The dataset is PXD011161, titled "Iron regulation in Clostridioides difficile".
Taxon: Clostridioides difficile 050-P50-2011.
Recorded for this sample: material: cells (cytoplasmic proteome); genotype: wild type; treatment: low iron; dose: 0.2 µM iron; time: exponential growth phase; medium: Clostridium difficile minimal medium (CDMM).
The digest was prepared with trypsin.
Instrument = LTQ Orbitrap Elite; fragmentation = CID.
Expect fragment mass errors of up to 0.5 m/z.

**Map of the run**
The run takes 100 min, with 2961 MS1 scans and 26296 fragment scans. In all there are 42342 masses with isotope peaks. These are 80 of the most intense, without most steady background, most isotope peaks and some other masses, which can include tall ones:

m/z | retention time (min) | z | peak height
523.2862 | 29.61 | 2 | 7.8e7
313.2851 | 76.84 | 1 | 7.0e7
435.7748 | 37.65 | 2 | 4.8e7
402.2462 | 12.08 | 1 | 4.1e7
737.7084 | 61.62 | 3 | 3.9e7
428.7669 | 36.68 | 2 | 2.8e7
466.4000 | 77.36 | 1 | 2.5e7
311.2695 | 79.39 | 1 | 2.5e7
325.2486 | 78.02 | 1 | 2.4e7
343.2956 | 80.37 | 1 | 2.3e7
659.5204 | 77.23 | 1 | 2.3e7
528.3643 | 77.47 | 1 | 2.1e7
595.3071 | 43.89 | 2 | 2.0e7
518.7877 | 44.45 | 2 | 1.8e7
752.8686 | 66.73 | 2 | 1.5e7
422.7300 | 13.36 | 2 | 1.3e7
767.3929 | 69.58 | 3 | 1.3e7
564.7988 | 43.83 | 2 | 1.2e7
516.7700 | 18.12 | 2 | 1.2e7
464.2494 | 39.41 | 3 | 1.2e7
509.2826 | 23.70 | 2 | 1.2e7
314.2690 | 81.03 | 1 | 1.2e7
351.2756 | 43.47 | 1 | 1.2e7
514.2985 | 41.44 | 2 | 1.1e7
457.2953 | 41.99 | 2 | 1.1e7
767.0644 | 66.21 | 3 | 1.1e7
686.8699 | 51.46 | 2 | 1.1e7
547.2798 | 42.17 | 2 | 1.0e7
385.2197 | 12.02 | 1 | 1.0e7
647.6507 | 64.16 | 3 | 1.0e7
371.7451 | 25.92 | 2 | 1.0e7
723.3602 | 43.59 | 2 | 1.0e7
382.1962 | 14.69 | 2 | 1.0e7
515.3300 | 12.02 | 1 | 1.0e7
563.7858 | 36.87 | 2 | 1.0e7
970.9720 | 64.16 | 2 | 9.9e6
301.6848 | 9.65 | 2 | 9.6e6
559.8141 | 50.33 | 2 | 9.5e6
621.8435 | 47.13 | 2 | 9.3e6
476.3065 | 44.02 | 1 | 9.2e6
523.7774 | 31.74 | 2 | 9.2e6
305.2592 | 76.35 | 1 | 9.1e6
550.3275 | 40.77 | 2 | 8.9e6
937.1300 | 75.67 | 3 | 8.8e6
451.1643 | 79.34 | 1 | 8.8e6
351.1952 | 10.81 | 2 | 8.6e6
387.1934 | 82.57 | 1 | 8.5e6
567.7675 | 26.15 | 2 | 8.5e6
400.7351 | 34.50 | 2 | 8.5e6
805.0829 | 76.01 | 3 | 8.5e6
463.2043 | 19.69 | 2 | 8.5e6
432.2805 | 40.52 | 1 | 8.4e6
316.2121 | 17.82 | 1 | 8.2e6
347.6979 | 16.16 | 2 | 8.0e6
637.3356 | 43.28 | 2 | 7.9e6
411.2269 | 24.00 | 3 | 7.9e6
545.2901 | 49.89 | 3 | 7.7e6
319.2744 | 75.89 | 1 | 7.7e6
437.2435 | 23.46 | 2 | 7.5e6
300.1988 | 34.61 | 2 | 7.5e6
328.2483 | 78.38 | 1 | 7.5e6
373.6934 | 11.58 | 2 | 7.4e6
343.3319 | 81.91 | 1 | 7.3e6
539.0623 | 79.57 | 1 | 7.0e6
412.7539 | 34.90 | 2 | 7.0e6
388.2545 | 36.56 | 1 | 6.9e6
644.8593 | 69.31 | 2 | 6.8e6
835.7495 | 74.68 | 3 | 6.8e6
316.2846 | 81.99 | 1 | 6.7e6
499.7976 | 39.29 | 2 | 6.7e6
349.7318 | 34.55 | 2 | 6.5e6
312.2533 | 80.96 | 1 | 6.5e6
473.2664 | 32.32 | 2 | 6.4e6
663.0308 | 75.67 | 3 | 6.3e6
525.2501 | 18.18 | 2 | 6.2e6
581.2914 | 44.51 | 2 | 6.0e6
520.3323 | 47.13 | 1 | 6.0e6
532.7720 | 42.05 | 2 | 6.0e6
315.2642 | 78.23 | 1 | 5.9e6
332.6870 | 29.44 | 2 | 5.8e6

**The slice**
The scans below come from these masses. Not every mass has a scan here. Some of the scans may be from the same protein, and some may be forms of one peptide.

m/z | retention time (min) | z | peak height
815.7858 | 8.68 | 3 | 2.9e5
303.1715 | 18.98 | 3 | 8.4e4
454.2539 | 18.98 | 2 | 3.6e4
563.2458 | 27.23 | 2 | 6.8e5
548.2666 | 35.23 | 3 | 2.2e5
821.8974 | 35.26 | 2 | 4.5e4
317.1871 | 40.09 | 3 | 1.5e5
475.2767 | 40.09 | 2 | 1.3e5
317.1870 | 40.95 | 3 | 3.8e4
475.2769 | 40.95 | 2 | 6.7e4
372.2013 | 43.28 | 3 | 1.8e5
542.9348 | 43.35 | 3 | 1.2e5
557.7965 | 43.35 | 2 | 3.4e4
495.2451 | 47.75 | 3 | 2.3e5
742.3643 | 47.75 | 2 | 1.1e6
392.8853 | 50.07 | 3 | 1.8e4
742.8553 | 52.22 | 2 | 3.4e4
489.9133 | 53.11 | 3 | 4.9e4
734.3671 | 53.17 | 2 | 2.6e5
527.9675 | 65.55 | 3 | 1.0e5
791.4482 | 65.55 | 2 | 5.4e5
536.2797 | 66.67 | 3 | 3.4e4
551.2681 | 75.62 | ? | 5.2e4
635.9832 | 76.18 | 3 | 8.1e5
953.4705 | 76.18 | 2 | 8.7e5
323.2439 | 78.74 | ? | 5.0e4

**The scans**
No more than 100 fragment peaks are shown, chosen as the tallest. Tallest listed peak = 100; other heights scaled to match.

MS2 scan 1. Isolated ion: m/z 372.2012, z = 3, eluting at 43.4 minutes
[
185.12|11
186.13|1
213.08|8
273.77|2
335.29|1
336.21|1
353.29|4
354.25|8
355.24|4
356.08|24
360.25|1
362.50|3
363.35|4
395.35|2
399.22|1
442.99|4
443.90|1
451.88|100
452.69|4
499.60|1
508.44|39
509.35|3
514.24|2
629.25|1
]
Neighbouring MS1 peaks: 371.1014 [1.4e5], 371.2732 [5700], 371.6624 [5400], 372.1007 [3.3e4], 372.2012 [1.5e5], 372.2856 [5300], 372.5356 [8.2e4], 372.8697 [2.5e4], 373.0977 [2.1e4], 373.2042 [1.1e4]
Putative peptide: VLLNEFDHK
ID confidence: 0.99
Next best: none close
Ions assigned: 451.88 [y7^2]; 508.44 [y8^2]; 185.12 [a2]; 213.08 [b2]

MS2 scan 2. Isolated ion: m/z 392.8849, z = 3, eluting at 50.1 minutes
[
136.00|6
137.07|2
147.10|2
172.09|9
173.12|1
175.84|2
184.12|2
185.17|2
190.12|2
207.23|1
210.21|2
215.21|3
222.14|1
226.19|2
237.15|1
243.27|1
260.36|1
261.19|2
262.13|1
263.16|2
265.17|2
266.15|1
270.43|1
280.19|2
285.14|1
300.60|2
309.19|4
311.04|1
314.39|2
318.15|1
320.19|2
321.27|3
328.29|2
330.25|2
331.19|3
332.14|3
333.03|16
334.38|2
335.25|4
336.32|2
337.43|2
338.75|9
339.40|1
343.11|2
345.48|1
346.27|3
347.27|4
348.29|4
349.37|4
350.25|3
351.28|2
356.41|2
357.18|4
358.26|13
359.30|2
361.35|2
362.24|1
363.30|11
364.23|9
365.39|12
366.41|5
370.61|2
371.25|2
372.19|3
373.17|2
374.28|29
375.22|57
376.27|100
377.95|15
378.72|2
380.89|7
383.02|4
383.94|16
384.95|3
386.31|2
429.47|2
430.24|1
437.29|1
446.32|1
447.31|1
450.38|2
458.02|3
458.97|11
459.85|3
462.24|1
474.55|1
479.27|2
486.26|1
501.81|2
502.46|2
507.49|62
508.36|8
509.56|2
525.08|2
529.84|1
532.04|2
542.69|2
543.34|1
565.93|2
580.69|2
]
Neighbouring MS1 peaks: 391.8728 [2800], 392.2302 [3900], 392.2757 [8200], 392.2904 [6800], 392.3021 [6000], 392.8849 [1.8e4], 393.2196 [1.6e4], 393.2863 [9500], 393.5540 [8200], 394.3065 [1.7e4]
Putative peptide: YPWLKDNLK
ID confidence: 0.98
Next best: none close
Ions assigned: 507.49 [y8^2]; 374.28 [y3]; 458.97 [y7^2]; 338.75 [y8^3]

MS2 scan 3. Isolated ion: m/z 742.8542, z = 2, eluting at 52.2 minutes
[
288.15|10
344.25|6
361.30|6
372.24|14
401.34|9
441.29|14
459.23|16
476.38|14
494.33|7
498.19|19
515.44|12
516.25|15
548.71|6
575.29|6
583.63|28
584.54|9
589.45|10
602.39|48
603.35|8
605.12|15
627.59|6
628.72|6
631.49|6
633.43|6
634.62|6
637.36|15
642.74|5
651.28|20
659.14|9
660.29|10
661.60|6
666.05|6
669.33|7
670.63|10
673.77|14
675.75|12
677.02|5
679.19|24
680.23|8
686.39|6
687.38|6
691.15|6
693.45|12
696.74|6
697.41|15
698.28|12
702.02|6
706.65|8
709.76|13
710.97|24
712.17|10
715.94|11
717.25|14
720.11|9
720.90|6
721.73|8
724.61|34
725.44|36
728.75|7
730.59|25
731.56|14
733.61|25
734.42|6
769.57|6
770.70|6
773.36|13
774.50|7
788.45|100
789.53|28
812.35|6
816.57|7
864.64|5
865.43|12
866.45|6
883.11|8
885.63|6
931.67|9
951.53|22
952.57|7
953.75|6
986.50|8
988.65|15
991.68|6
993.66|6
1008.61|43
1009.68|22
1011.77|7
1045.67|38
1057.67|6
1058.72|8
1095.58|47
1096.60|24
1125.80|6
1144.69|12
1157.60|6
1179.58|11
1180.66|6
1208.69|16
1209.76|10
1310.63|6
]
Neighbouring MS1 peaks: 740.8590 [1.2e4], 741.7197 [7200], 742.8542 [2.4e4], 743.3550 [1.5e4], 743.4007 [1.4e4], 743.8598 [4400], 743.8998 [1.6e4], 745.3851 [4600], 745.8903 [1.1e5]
Putative peptide: EM(+15.99)ISGYN(+0.98)ASNIIR
ID confidence: 0.99
Next best: none close
Ions assigned: 788.45 [y7]; 602.39 [y5]; 1095.58 [y10]; 1008.61 [y9]; 789.53 [y7 iso1]; 1096.60 [y10 iso1]; 951.53 [y8]; 1009.68 [y9 iso1]; 1208.69 [y11]; 459.23 [b4-H2O]; 697.41 [b6]; 605.12 [y11^2]; 516.25 [b5-H2O]; 476.38 [y8^2]; 372.24 [b3-H2O]; 865.43 [b8-H2O]; 515.44 [y4]; 1179.58 [b11-H2O]; 1209.76 [y11 iso1]; 288.15 [y2]; 401.34 [y3]; 603.35 [y5 iso1]; 952.57 [y8 iso1]; 812.35 [b7]; 1310.63 [b12]

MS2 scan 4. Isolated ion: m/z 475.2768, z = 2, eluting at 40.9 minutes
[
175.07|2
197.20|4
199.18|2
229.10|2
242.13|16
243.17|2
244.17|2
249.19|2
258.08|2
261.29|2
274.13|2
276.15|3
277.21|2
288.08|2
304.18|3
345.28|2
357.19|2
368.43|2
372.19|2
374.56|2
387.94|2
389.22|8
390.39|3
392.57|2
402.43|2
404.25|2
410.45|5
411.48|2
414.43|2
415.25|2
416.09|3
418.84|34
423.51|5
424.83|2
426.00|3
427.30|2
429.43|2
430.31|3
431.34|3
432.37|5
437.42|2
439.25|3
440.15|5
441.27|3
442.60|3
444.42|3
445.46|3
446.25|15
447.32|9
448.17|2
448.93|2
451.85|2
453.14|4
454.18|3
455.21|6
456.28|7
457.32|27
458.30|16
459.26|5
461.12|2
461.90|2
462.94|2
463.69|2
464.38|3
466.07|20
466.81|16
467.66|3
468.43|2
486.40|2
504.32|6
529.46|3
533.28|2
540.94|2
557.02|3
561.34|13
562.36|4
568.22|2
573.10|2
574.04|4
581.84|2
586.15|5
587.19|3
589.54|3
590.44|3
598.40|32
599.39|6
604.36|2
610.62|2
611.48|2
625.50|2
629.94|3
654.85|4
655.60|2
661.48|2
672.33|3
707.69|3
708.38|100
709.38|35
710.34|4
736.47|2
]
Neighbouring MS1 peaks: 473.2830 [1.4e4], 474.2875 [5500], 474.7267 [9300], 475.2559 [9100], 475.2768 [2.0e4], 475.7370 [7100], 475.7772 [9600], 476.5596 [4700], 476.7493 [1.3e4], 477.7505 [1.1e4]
Putative peptide: LKFN(+0.98)GLTR
ID confidence: 0.98
Next best: none close
Ions assigned: 708.38 [y6]; 709.38 [y6 iso1]; 418.84 [y7^2]; 466.07 [precursor-H2O^2]; 242.13 [b2]; 446.25 [y4]; 561.34 [y5 or b5]; 389.22 [y3 or b3]; 504.32 [b4]; 276.15 [y2]

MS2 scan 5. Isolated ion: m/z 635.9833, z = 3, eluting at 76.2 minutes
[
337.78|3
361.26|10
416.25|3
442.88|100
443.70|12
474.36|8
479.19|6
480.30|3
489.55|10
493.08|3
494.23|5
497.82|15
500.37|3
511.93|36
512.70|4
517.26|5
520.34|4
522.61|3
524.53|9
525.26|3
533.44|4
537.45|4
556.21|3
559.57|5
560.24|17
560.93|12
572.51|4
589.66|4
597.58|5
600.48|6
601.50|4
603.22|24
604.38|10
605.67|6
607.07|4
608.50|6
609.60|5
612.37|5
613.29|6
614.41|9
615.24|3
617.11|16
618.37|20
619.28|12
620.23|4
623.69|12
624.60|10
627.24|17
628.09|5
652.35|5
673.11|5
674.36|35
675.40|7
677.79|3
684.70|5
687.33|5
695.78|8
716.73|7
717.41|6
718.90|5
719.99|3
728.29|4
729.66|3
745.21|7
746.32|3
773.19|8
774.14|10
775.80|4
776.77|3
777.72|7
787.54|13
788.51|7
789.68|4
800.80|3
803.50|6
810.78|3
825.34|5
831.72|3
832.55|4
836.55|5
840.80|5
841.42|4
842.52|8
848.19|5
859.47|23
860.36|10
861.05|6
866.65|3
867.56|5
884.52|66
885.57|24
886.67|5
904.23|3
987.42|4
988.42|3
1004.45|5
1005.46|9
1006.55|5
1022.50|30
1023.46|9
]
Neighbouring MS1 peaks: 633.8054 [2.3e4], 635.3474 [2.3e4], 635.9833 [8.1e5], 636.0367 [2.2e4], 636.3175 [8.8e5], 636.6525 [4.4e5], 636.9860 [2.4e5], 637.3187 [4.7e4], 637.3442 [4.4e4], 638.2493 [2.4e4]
Putative peptide: VSNDTLDNYPLAELWR
ID confidence: 0.99
Next best: none close
Ions assigned: 442.88 [y7^2]; 884.52 [y7]; 511.93 [b9^2]; 674.36 [y5]; 1022.50 [b9]; 885.57 [y7 iso1]; 859.47 [b8]; 560.24 [b10^2]; 617.11 [b11^2]; 787.54 [y6]; 361.26 [y2]; 860.36 [b8 iso1]; 1005.46 [b9-NH3]; 1023.46 [b9 iso1]; 524.53 [y8^2]; 695.78 [y11^2]; 474.36 [y3]; 675.40 [y5 iso1]; 788.51 [y6 iso1]; 612.37 [b6-H2O]; 517.26 [b5]; 1006.55 [b9-NH3 iso1]; 416.25 [b4]

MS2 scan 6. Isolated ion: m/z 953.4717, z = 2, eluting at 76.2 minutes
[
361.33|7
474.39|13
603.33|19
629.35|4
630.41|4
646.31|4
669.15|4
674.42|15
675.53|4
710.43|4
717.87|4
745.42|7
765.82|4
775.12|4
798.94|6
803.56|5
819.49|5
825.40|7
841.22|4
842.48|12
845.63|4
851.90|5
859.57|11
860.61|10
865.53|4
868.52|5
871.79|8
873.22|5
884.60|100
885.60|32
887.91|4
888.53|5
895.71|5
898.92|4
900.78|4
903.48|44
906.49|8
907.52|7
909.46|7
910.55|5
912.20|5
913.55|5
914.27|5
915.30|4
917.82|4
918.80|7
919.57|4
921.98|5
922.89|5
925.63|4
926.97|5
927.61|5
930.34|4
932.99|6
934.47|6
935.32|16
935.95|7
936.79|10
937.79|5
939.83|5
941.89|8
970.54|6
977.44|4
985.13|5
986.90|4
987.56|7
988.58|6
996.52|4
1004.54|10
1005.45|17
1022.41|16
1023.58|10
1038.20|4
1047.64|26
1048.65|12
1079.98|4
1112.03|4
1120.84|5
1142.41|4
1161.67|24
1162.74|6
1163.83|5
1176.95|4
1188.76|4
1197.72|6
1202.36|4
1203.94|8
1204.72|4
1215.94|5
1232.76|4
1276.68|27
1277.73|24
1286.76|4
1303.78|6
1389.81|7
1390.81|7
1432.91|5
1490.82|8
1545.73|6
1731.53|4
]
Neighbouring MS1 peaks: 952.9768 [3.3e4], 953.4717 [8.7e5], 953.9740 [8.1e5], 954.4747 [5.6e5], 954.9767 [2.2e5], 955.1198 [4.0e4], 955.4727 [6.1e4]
Same neutral mass as scan 5, in a different charge state and at about the same time. The peaks in common include scan 5's b8, b9, y2, y3, y5 and y7.
Putative peptide: VSNDTLDNYPLAELWR
ID confidence: 0.99
Next best: none close
Ions assigned: 884.60 [y7]; 903.48 [y15^2]; 885.60 [y7 iso1]; 1276.68 [y10]; 1047.64 [y8]; 1161.67 [y9]; 1277.73 [y10 iso1]; 603.33 [y4]; 1005.45 [b9-NH3]; 1022.41 [b9]; 674.42 [y5]; 474.39 [y3]; 842.48 [b8-NH3]; 1048.65 [y8 iso1]; 859.57 [b8]; 1023.58 [b9 iso1]; 1004.54 [b9-H2O]; 1490.82 [y12]; 745.42 [b7]; 361.33 [y2]; 1390.81 [y11 iso1]; 1389.81 [y11]; 1162.74 [y9 iso1]; 1545.73 [b14]; 1303.78 [b12]; 630.41 [b6]; 675.53 [y5 iso1]; 1232.76 [b11]

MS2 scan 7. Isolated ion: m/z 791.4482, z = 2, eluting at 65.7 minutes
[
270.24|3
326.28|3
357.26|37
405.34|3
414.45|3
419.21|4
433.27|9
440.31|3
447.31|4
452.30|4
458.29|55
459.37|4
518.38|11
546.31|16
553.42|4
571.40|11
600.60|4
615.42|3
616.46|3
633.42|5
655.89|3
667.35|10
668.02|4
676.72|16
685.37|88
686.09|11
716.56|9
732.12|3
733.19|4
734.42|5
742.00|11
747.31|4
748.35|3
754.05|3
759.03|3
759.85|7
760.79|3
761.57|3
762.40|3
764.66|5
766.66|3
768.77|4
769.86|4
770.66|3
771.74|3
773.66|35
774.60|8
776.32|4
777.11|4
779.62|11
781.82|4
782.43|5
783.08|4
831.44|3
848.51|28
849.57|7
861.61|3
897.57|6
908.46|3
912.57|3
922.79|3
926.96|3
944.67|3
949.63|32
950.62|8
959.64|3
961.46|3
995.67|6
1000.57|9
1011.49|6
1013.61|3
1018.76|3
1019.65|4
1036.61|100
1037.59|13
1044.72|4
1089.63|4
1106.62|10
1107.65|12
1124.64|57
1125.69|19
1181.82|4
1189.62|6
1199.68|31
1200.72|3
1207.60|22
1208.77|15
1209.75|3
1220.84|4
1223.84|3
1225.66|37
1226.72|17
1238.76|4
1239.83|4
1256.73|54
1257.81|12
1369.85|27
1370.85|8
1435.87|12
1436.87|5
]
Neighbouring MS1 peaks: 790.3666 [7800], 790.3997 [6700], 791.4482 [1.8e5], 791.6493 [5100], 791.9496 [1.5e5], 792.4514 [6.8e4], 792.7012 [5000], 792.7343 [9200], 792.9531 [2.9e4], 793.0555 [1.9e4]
Putative peptide: VLLGYSTYNLTPIK
ID confidence: 0.99
Next best: none close
Ions assigned: 1036.61 [y9]; 685.37 [y6]; 1124.64 [b10]; 458.29 [y4]; 1256.73 [y11]; 357.26 [y3]; 1225.66 [b11]; 949.63 [y8]; 1199.68 [y10]; 848.51 [y7]; 1369.85 [y12]; 1207.60 [b11-H2O]; 1125.69 [b10 iso1]; 1226.72 [b11 iso1]; 546.31 [b5]; 1208.77 [b11-H2O iso1]; 1037.59 [y9 iso1]; 1257.81 [y11 iso1]; 1107.65 [b10-NH3]; 1435.87 [b13]; 742.00 [y13^2]; 518.38 [a5]; 571.40 [y5]; 1106.62 [b10-H2O]; 716.56 [b7-H2O]; 1370.85 [y12 iso1]; 950.62 [y8 iso1]; 849.57 [y7 iso1]; 1011.49 [b9]; 897.57 [b8]; 1436.87 [b13 iso1]; 734.42 [b7]; 633.42 [b6]; 553.42 [y5-H2O]; 1019.65 [y9-NH3]; 459.37 [y4 iso1]; 1238.76 [y11-H2O]; 440.31 [y4-H2O]; 326.28 [b3]; 1200.72 [y10 iso1]; 615.42 [b6-H2O]

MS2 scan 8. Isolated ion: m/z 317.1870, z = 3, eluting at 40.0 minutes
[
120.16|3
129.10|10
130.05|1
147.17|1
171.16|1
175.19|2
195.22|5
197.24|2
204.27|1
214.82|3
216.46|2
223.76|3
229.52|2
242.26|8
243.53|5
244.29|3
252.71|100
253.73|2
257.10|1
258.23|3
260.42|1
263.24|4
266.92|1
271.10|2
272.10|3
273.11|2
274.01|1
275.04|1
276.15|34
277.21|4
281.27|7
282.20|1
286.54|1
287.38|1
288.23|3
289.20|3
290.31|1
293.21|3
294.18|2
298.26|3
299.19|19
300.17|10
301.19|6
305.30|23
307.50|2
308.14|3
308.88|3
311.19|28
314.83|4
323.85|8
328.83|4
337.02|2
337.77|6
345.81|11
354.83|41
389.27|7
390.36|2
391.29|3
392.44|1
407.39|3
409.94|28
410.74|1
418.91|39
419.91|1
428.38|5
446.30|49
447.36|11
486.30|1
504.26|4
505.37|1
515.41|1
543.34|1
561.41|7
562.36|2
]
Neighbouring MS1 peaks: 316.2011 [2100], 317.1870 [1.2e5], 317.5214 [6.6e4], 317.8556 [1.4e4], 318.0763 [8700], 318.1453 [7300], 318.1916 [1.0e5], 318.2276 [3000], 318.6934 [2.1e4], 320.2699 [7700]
The same neutral mass as scan 4, in a different charge state. Recurring here: that scan's b2, b4, y2, y4 and y7^2.
Putative peptide: LKFN(+0.98)GLTR
ID confidence: 0.95
Next best: none close
Ions assigned: 252.71 [b4^2]; 446.30 [y4]; 354.83 [y6^2]; 418.91 [y7^2]; 276.15 [y2]; 311.19 [precursor-H2O^3]; 409.94 [y7-H2O^2]; 345.81 [y6-H2O^2]; 447.36 [y4 iso1]; 242.26 [b2]; 337.77 [b6^2]; 504.26 [b4]; 223.76 [y4^2]; 120.16 [immonium F]; 505.37 [b4 iso1]

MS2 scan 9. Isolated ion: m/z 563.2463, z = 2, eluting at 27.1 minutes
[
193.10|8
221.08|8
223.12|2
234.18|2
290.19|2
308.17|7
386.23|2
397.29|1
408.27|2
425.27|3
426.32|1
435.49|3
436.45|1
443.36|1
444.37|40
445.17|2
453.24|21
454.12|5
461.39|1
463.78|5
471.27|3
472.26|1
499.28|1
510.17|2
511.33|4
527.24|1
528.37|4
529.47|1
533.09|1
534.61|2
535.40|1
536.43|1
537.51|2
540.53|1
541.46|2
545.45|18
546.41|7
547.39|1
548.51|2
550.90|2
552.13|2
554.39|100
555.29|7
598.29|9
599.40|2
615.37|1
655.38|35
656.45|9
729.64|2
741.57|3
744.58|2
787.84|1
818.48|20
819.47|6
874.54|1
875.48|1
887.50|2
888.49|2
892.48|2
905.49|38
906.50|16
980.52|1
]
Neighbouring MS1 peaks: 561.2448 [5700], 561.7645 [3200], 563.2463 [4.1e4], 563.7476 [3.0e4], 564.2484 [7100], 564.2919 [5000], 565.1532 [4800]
Putative peptide: GYSYGSNYSK
ID confidence: 0.99
Next best: none close
Ions assigned: 554.39 [precursor-H2O^2]; 444.37 [y8-H2O^2]; 905.49 [y8]; 655.38 [y6]; 453.24 [b4-H2O]; 818.48 [y7]; 906.50 [y8 iso1]; 656.45 [y6 iso1]; 598.29 [y5]; 221.08 [b2]; 193.10 [a2]; 308.17 [b3]; 819.47 [y7 iso1]; 454.12 [b4-H2O iso1]; 528.37 [b5]; 511.33 [y4]; 471.27 [b4]; 510.17 [b5-H2O]; 234.18 [y2]; 290.19 [b3-H2O]; 599.40 [y5 iso1]; 472.26 [b4 iso1]; 529.47 [b5 iso1]

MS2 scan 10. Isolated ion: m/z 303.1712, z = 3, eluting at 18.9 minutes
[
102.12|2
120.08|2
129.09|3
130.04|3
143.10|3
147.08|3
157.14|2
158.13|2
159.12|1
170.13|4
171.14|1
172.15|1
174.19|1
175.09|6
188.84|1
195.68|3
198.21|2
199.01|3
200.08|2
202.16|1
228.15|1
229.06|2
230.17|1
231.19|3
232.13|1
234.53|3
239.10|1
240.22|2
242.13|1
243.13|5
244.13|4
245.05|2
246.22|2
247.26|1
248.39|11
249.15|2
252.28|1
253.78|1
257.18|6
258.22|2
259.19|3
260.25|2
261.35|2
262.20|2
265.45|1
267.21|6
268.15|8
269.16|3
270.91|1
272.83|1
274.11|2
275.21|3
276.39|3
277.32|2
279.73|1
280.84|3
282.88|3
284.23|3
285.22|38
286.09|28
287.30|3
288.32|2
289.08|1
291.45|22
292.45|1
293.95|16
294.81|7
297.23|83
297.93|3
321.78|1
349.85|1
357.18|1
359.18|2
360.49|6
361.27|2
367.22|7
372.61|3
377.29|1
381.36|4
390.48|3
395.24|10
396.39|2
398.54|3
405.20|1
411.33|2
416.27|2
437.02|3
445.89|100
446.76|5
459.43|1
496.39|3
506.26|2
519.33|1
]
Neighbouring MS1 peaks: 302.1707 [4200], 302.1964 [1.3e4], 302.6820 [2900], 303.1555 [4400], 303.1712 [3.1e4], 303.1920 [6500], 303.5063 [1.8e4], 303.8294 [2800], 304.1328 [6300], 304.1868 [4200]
Putative peptide: QRVEFTK
ID confidence: 0.99
Next best: none close
Ions assigned: 297.23 [precursor-H2O^3]; 285.22 [b2]; 248.39 [y2 or b4-H2O^2]; 395.24 [y3]; 147.08 [y1]; 120.08 [immonium F]; 396.39 [y3 iso1]

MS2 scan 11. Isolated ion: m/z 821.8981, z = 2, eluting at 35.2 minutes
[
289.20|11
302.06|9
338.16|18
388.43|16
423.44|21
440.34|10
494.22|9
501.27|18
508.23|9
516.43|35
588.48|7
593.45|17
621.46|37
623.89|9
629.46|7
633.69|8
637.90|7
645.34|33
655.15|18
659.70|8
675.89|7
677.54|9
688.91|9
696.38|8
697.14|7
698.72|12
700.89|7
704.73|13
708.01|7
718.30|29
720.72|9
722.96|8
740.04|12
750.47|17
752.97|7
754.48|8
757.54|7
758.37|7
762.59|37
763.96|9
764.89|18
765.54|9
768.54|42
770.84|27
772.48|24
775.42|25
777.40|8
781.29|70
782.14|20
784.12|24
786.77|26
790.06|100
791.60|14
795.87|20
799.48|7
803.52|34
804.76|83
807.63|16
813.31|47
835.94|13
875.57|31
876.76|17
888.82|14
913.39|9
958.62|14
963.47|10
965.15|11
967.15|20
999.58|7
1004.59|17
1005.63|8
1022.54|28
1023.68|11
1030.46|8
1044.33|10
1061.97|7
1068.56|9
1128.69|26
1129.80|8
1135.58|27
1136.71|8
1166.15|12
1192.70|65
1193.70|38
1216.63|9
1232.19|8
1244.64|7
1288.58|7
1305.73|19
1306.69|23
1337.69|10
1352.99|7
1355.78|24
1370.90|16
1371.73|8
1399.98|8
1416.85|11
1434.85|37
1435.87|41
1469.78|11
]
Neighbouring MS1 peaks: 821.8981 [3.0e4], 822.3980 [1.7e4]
Putative peptide: AHELGLM(+15.99)TEEQVNR
ID confidence: 0.99
Next best: none close
Ions assigned: 1192.70 [y10]; 813.31 [precursor-H2O^2]; 768.54 [b7]; 1435.87 [y12 iso1]; 1193.70 [y10 iso1]; 1434.85 [y12]; 621.46 [b6]; 516.43 [y4]; 645.34 [y5]; 875.57 [y7]; 1022.54 [y8]; 1135.58 [y9]; 786.77 [y13^2]; 423.44 [a4]; 1305.73 [y11]; 338.16 [b3]; 876.76 [y7 iso1]; 1004.59 [y8-H2O]; 750.47 [b7-H2O]; 593.45 [a6]; 388.43 [y3]; 289.20 [y2]; 1023.68 [y8 iso1]; 1416.85 [y12-H2O]; 1337.69 [b12-NH3]; 508.23 [b5]; 1136.71 [y9 iso1]; 757.54 [y6-NH3]

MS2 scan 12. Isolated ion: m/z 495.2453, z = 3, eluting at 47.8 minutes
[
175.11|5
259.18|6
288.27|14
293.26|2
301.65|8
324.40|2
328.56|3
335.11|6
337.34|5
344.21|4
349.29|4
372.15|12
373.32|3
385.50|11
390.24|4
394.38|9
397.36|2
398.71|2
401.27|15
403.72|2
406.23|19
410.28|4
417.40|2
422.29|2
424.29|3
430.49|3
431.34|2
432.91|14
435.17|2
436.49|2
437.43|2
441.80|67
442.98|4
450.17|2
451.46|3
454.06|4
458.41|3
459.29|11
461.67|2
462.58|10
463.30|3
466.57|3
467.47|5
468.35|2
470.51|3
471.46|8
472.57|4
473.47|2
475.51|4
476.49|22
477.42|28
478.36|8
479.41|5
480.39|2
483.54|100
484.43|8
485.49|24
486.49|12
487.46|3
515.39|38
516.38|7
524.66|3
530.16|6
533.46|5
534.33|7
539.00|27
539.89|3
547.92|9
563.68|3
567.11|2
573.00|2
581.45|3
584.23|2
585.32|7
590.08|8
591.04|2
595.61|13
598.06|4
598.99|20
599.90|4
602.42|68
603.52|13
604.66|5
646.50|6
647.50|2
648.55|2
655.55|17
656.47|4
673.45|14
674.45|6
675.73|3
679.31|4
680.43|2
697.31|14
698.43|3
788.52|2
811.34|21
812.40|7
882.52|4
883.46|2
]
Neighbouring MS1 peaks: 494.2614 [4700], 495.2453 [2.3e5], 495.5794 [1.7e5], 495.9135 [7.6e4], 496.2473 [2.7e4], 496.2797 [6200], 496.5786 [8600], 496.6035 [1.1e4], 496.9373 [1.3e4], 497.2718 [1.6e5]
Relative to scan 3, this peptide measures about 0.98 Da lighter. The peaks in common include scan 3's b6, y2, y3, y4 and y5.
Putative peptide: EM(+15.99)ISGYNASNIIR
ID confidence: 0.99
Next best: none close
Ions assigned: 602.42 [y5]; 441.80 [b8^2]; 515.39 [y4]; 539.00 [y10-H2O^2]; 485.49 [b9^2]; 811.34 [b7]; 598.99 [b11^2]; 406.23 [b7^2]; 655.55 [b12^2]; 401.27 [y3]; 288.27 [y2]; 432.91 [b8-H2O^2]; 673.45 [y6]; 697.31 [b6]; 603.52 [y5 iso1]; 595.61 [y11-H2O^2]; 372.15 [b3-H2O]; 459.29 [b4-H2O]; 385.50 [y7-H2O^2]; 394.38 [y7^2]; 547.92 [y10^2]; 301.65 [y5^2]; 516.38 [y4 iso1]; 534.33 [b5]; 812.40 [b7 iso1]; 674.45 [y6 iso1]; 175.11 [y1]; 390.24 [b3]; 698.43 [b6 iso1]; 373.32 [b3-H2O iso1]

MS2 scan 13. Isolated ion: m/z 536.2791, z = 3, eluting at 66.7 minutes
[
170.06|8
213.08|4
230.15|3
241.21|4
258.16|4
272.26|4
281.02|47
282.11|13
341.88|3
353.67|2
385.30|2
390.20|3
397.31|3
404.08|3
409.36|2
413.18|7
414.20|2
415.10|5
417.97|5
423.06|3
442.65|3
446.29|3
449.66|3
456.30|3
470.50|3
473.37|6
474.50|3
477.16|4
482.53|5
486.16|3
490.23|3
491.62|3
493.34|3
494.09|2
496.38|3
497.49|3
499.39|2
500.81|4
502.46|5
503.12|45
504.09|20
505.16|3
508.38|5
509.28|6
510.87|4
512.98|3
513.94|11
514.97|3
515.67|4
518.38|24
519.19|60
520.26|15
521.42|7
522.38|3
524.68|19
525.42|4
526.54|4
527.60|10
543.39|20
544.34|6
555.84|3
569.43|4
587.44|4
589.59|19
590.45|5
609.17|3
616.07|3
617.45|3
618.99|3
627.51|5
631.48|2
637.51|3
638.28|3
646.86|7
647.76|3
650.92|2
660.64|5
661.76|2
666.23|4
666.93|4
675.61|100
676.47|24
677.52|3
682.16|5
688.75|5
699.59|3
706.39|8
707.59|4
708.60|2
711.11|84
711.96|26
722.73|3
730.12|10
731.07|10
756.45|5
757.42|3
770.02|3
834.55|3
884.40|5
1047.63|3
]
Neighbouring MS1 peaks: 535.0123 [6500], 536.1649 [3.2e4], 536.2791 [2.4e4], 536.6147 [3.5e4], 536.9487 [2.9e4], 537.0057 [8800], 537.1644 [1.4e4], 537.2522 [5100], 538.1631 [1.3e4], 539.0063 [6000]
Putative peptide: WAGDTLEKYPWLK
ID confidence: 0.99
Next best: none close
Ions assigned: 675.61 [y11^2]; 711.11 [y12^2]; 543.39 [y4]; 589.59 [y9^2]; 731.07 [b12^2]; 706.39 [y5]; 544.34 [y4 iso1]; 707.59 [y5 iso1]; 258.16 [b2]; 834.55 [y6]; 230.15 [a2]; 446.29 [y3]

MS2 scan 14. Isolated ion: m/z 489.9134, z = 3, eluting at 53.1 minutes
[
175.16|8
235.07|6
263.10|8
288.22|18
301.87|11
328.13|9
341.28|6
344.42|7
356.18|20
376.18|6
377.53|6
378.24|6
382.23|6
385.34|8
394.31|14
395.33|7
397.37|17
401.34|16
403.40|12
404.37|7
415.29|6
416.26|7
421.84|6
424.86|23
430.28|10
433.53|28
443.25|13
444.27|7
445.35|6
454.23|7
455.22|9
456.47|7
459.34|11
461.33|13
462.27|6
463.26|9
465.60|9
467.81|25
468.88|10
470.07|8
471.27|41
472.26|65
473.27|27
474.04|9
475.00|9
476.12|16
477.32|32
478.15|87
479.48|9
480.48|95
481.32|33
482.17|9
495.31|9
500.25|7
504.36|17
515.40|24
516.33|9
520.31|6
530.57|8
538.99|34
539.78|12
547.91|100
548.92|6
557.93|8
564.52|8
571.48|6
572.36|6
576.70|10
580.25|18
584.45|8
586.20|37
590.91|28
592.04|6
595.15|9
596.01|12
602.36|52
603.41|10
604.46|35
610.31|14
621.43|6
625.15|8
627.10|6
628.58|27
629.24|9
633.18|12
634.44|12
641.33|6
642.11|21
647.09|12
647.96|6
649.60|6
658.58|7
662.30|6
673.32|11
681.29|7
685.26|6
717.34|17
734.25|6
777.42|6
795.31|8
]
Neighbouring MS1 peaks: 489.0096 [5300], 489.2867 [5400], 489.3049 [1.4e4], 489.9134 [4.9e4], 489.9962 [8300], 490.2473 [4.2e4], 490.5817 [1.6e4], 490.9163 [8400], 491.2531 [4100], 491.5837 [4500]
Against scan 12, the neutral mass is about 16.00 Da lighter. The peaks in common include scan 12's y1, y2, y3, y4, y5, y6, y7^2 and y10^2. Moved by the same mass, divided by the ion's charge: that scan's b6 to 681.29, b7 to 795.31, b9^2 to 477.32, b11^2 to 590.91.
Putative peptide: EMISGYNASNIIR
ID confidence: 0.99
Next best: none close
Ions assigned: 547.91 [y10^2]; 602.36 [y5]; 604.46 [y11^2]; 477.32 [b9^2]; 590.91 [b11^2]; 515.40 [y4]; 356.18 [b3-H2O]; 288.22 [y2]; 504.36 [y9^2]; 401.34 [y3]; 394.31 [y7^2]; 443.25 [b4-H2O]; 461.33 [b4]; 673.32 [y6]; 603.41 [y5 iso1]; 516.33 [y4 iso1]; 795.31 [b7]; 175.16 [y1]; 500.25 [b5-H2O]; 681.29 [b6]

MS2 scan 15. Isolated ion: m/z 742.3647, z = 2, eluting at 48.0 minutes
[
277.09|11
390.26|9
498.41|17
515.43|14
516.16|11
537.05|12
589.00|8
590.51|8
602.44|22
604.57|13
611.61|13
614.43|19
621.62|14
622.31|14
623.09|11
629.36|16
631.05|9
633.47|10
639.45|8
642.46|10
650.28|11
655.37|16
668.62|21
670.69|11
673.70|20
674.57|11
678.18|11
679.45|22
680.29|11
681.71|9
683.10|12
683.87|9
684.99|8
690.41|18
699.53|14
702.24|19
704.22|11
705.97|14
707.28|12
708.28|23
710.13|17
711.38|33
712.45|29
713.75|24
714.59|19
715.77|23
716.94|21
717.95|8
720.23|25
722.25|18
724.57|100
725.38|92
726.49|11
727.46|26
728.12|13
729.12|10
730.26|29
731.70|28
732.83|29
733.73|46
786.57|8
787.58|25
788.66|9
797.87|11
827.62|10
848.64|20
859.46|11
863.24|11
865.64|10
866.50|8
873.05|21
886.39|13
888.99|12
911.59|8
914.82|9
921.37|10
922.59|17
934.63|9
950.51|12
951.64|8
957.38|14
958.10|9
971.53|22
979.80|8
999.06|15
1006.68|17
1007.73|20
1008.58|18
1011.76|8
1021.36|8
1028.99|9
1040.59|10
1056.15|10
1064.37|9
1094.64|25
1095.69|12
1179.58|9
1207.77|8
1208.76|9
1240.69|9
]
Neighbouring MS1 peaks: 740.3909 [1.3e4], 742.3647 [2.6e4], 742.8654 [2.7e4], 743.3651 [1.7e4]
The same neutral mass as scan 12, at another charge and at about the same time. The peaks in common include scan 12's b3, y4 and y5.
Putative peptide: EM(+15.99)ISGYNASNIIR
ID confidence: 0.99
Next best: none close
Ions assigned: 733.73 [precursor-H2O^2]; 787.58 [y7]; 1094.64 [y10]; 602.44 [y5]; 1007.73 [y9]; 498.41 [y4-NH3]; 515.43 [y4]; 604.57 [y11^2]; 1095.69 [y10 iso1]; 1179.58 [b11-NH3]; 788.66 [y7 iso1]; 390.26 [b3]; 1207.77 [y11]

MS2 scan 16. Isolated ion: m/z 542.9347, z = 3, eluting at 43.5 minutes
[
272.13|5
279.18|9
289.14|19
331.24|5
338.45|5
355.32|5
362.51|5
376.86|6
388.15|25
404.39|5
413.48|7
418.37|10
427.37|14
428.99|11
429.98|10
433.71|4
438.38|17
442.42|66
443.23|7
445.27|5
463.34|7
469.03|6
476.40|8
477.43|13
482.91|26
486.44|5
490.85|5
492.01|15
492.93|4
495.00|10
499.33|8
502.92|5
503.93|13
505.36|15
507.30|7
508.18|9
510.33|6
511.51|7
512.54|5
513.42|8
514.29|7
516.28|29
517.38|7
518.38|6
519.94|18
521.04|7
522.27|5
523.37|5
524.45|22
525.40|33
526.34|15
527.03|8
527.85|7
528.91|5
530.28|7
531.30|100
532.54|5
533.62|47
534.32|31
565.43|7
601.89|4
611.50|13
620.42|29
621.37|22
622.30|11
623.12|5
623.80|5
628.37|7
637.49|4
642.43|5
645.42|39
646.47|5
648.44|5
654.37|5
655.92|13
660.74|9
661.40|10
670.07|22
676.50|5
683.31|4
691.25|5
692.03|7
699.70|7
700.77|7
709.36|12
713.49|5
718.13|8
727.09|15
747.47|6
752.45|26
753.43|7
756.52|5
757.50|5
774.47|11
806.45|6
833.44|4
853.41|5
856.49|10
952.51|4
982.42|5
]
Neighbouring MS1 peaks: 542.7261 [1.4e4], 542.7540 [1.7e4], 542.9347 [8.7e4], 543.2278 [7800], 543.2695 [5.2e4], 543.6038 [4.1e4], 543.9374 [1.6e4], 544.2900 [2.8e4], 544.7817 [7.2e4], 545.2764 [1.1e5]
Compared with scan 11, this peptide measures about 16.00 Da lighter. Shared peaks include scan 11's b5, y2, y3 and y4. Shifted by that mass: that scan's b7 to 752.45.
Putative peptide: AHELGLMTEEQVNR
ID confidence: 0.99
Next best: none close
Ions assigned: 645.42 [y5 or y11^2]; 516.28 [y4]; 620.42 [b11^2]; 482.91 [b9-H2O^2]; 752.45 [b7]; 388.15 [y3]; 670.07 [b12^2]; 289.14 [y2]; 438.38 [y7^2]; 492.01 [b9^2]; 727.09 [b13^2]; 427.37 [b8^2]; 503.93 [y8^2]; 611.50 [b11-H2O^2]; 774.47 [y6]; 418.37 [b8-H2O^2]; 508.18 [b5]; 499.33 [y4-NH3]; 753.43 [b7 iso1]; 517.38 [y4 iso1]; 982.42 [b9]; 853.41 [b8]

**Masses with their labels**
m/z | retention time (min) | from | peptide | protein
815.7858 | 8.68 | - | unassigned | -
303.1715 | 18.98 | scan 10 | QRVEFTK | DUF4132 domain-containing protein (Q18D80)
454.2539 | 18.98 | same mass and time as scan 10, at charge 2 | QRVEFTK | DUF4132 domain-containing protein (Q18D80)
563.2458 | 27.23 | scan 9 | GYSYGSNYSK | DUF4132 domain-containing protein (Q18D80)
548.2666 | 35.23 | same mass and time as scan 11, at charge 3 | AHELGLM(+15.99)TEEQVNR | DUF4132 domain-containing protein (Q18D80)
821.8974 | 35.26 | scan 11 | AHELGLM(+15.99)TEEQVNR | DUF4132 domain-containing protein (Q18D80)
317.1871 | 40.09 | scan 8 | LKFN(+0.98)GLTR | DUF4132 domain-containing protein (Q18D80)
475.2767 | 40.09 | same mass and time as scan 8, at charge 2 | LKFN(+0.98)GLTR | DUF4132 domain-containing protein (Q18D80)
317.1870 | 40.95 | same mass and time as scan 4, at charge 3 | LKFN(+0.98)GLTR | DUF4132 domain-containing protein (Q18D80)
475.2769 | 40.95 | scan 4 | LKFN(+0.98)GLTR | DUF4132 domain-containing protein (Q18D80)
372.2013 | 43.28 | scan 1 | VLLNEFDHK | DUF4132 domain-containing protein (Q18D80)
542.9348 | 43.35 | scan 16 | AHELGLMTEEQVNR | DUF4132 domain-containing protein (Q18D80)
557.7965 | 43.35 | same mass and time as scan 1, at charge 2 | VLLNEFDHK | DUF4132 domain-containing protein (Q18D80)
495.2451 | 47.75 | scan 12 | EM(+15.99)ISGYNASNIIR | DUF4132 domain-containing protein (Q18D80)
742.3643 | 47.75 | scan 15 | EM(+15.99)ISGYNASNIIR | DUF4132 domain-containing protein (Q18D80)
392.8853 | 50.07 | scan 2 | YPWLKDNLK | DUF4132 domain-containing protein (Q18D80)
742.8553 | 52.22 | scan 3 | EM(+15.99)ISGYN(+0.98)ASNIIR | DUF4132 domain-containing protein (Q18D80)
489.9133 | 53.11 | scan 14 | EMISGYNASNIIR | DUF4132 domain-containing protein (Q18D80)
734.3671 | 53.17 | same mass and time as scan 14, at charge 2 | EMISGYNASNIIR | DUF4132 domain-containing protein (Q18D80)
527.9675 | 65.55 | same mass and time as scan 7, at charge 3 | VLLGYSTYNLTPIK | DUF4132 domain-containing protein (Q18D80)
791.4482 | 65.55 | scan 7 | VLLGYSTYNLTPIK | DUF4132 domain-containing protein (Q18D80)
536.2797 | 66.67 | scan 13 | WAGDTLEKYPWLK | DUF4132 domain-containing protein (Q18D80)
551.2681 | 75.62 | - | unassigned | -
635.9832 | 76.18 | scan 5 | VSNDTLDNYPLAELWR | DUF4132 domain-containing protein (Q18D80)
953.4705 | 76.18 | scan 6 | VSNDTLDNYPLAELWR | DUF4132 domain-containing protein (Q18D80)
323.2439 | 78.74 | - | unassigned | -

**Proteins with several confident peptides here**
- Scans 1, 2, 3, 4, 5, 6, 7, 8, 9, 10, 11, 12, 13, 14, 15 and 16: 10 peptides of DUF4132 domain-containing protein (CD630_03400, Q18D80). These scans cover residues 733-746, 749-764, 821-828, 833-841, 866-872, 936-962, 969-985 and 1036-1045 of its 1685 residues.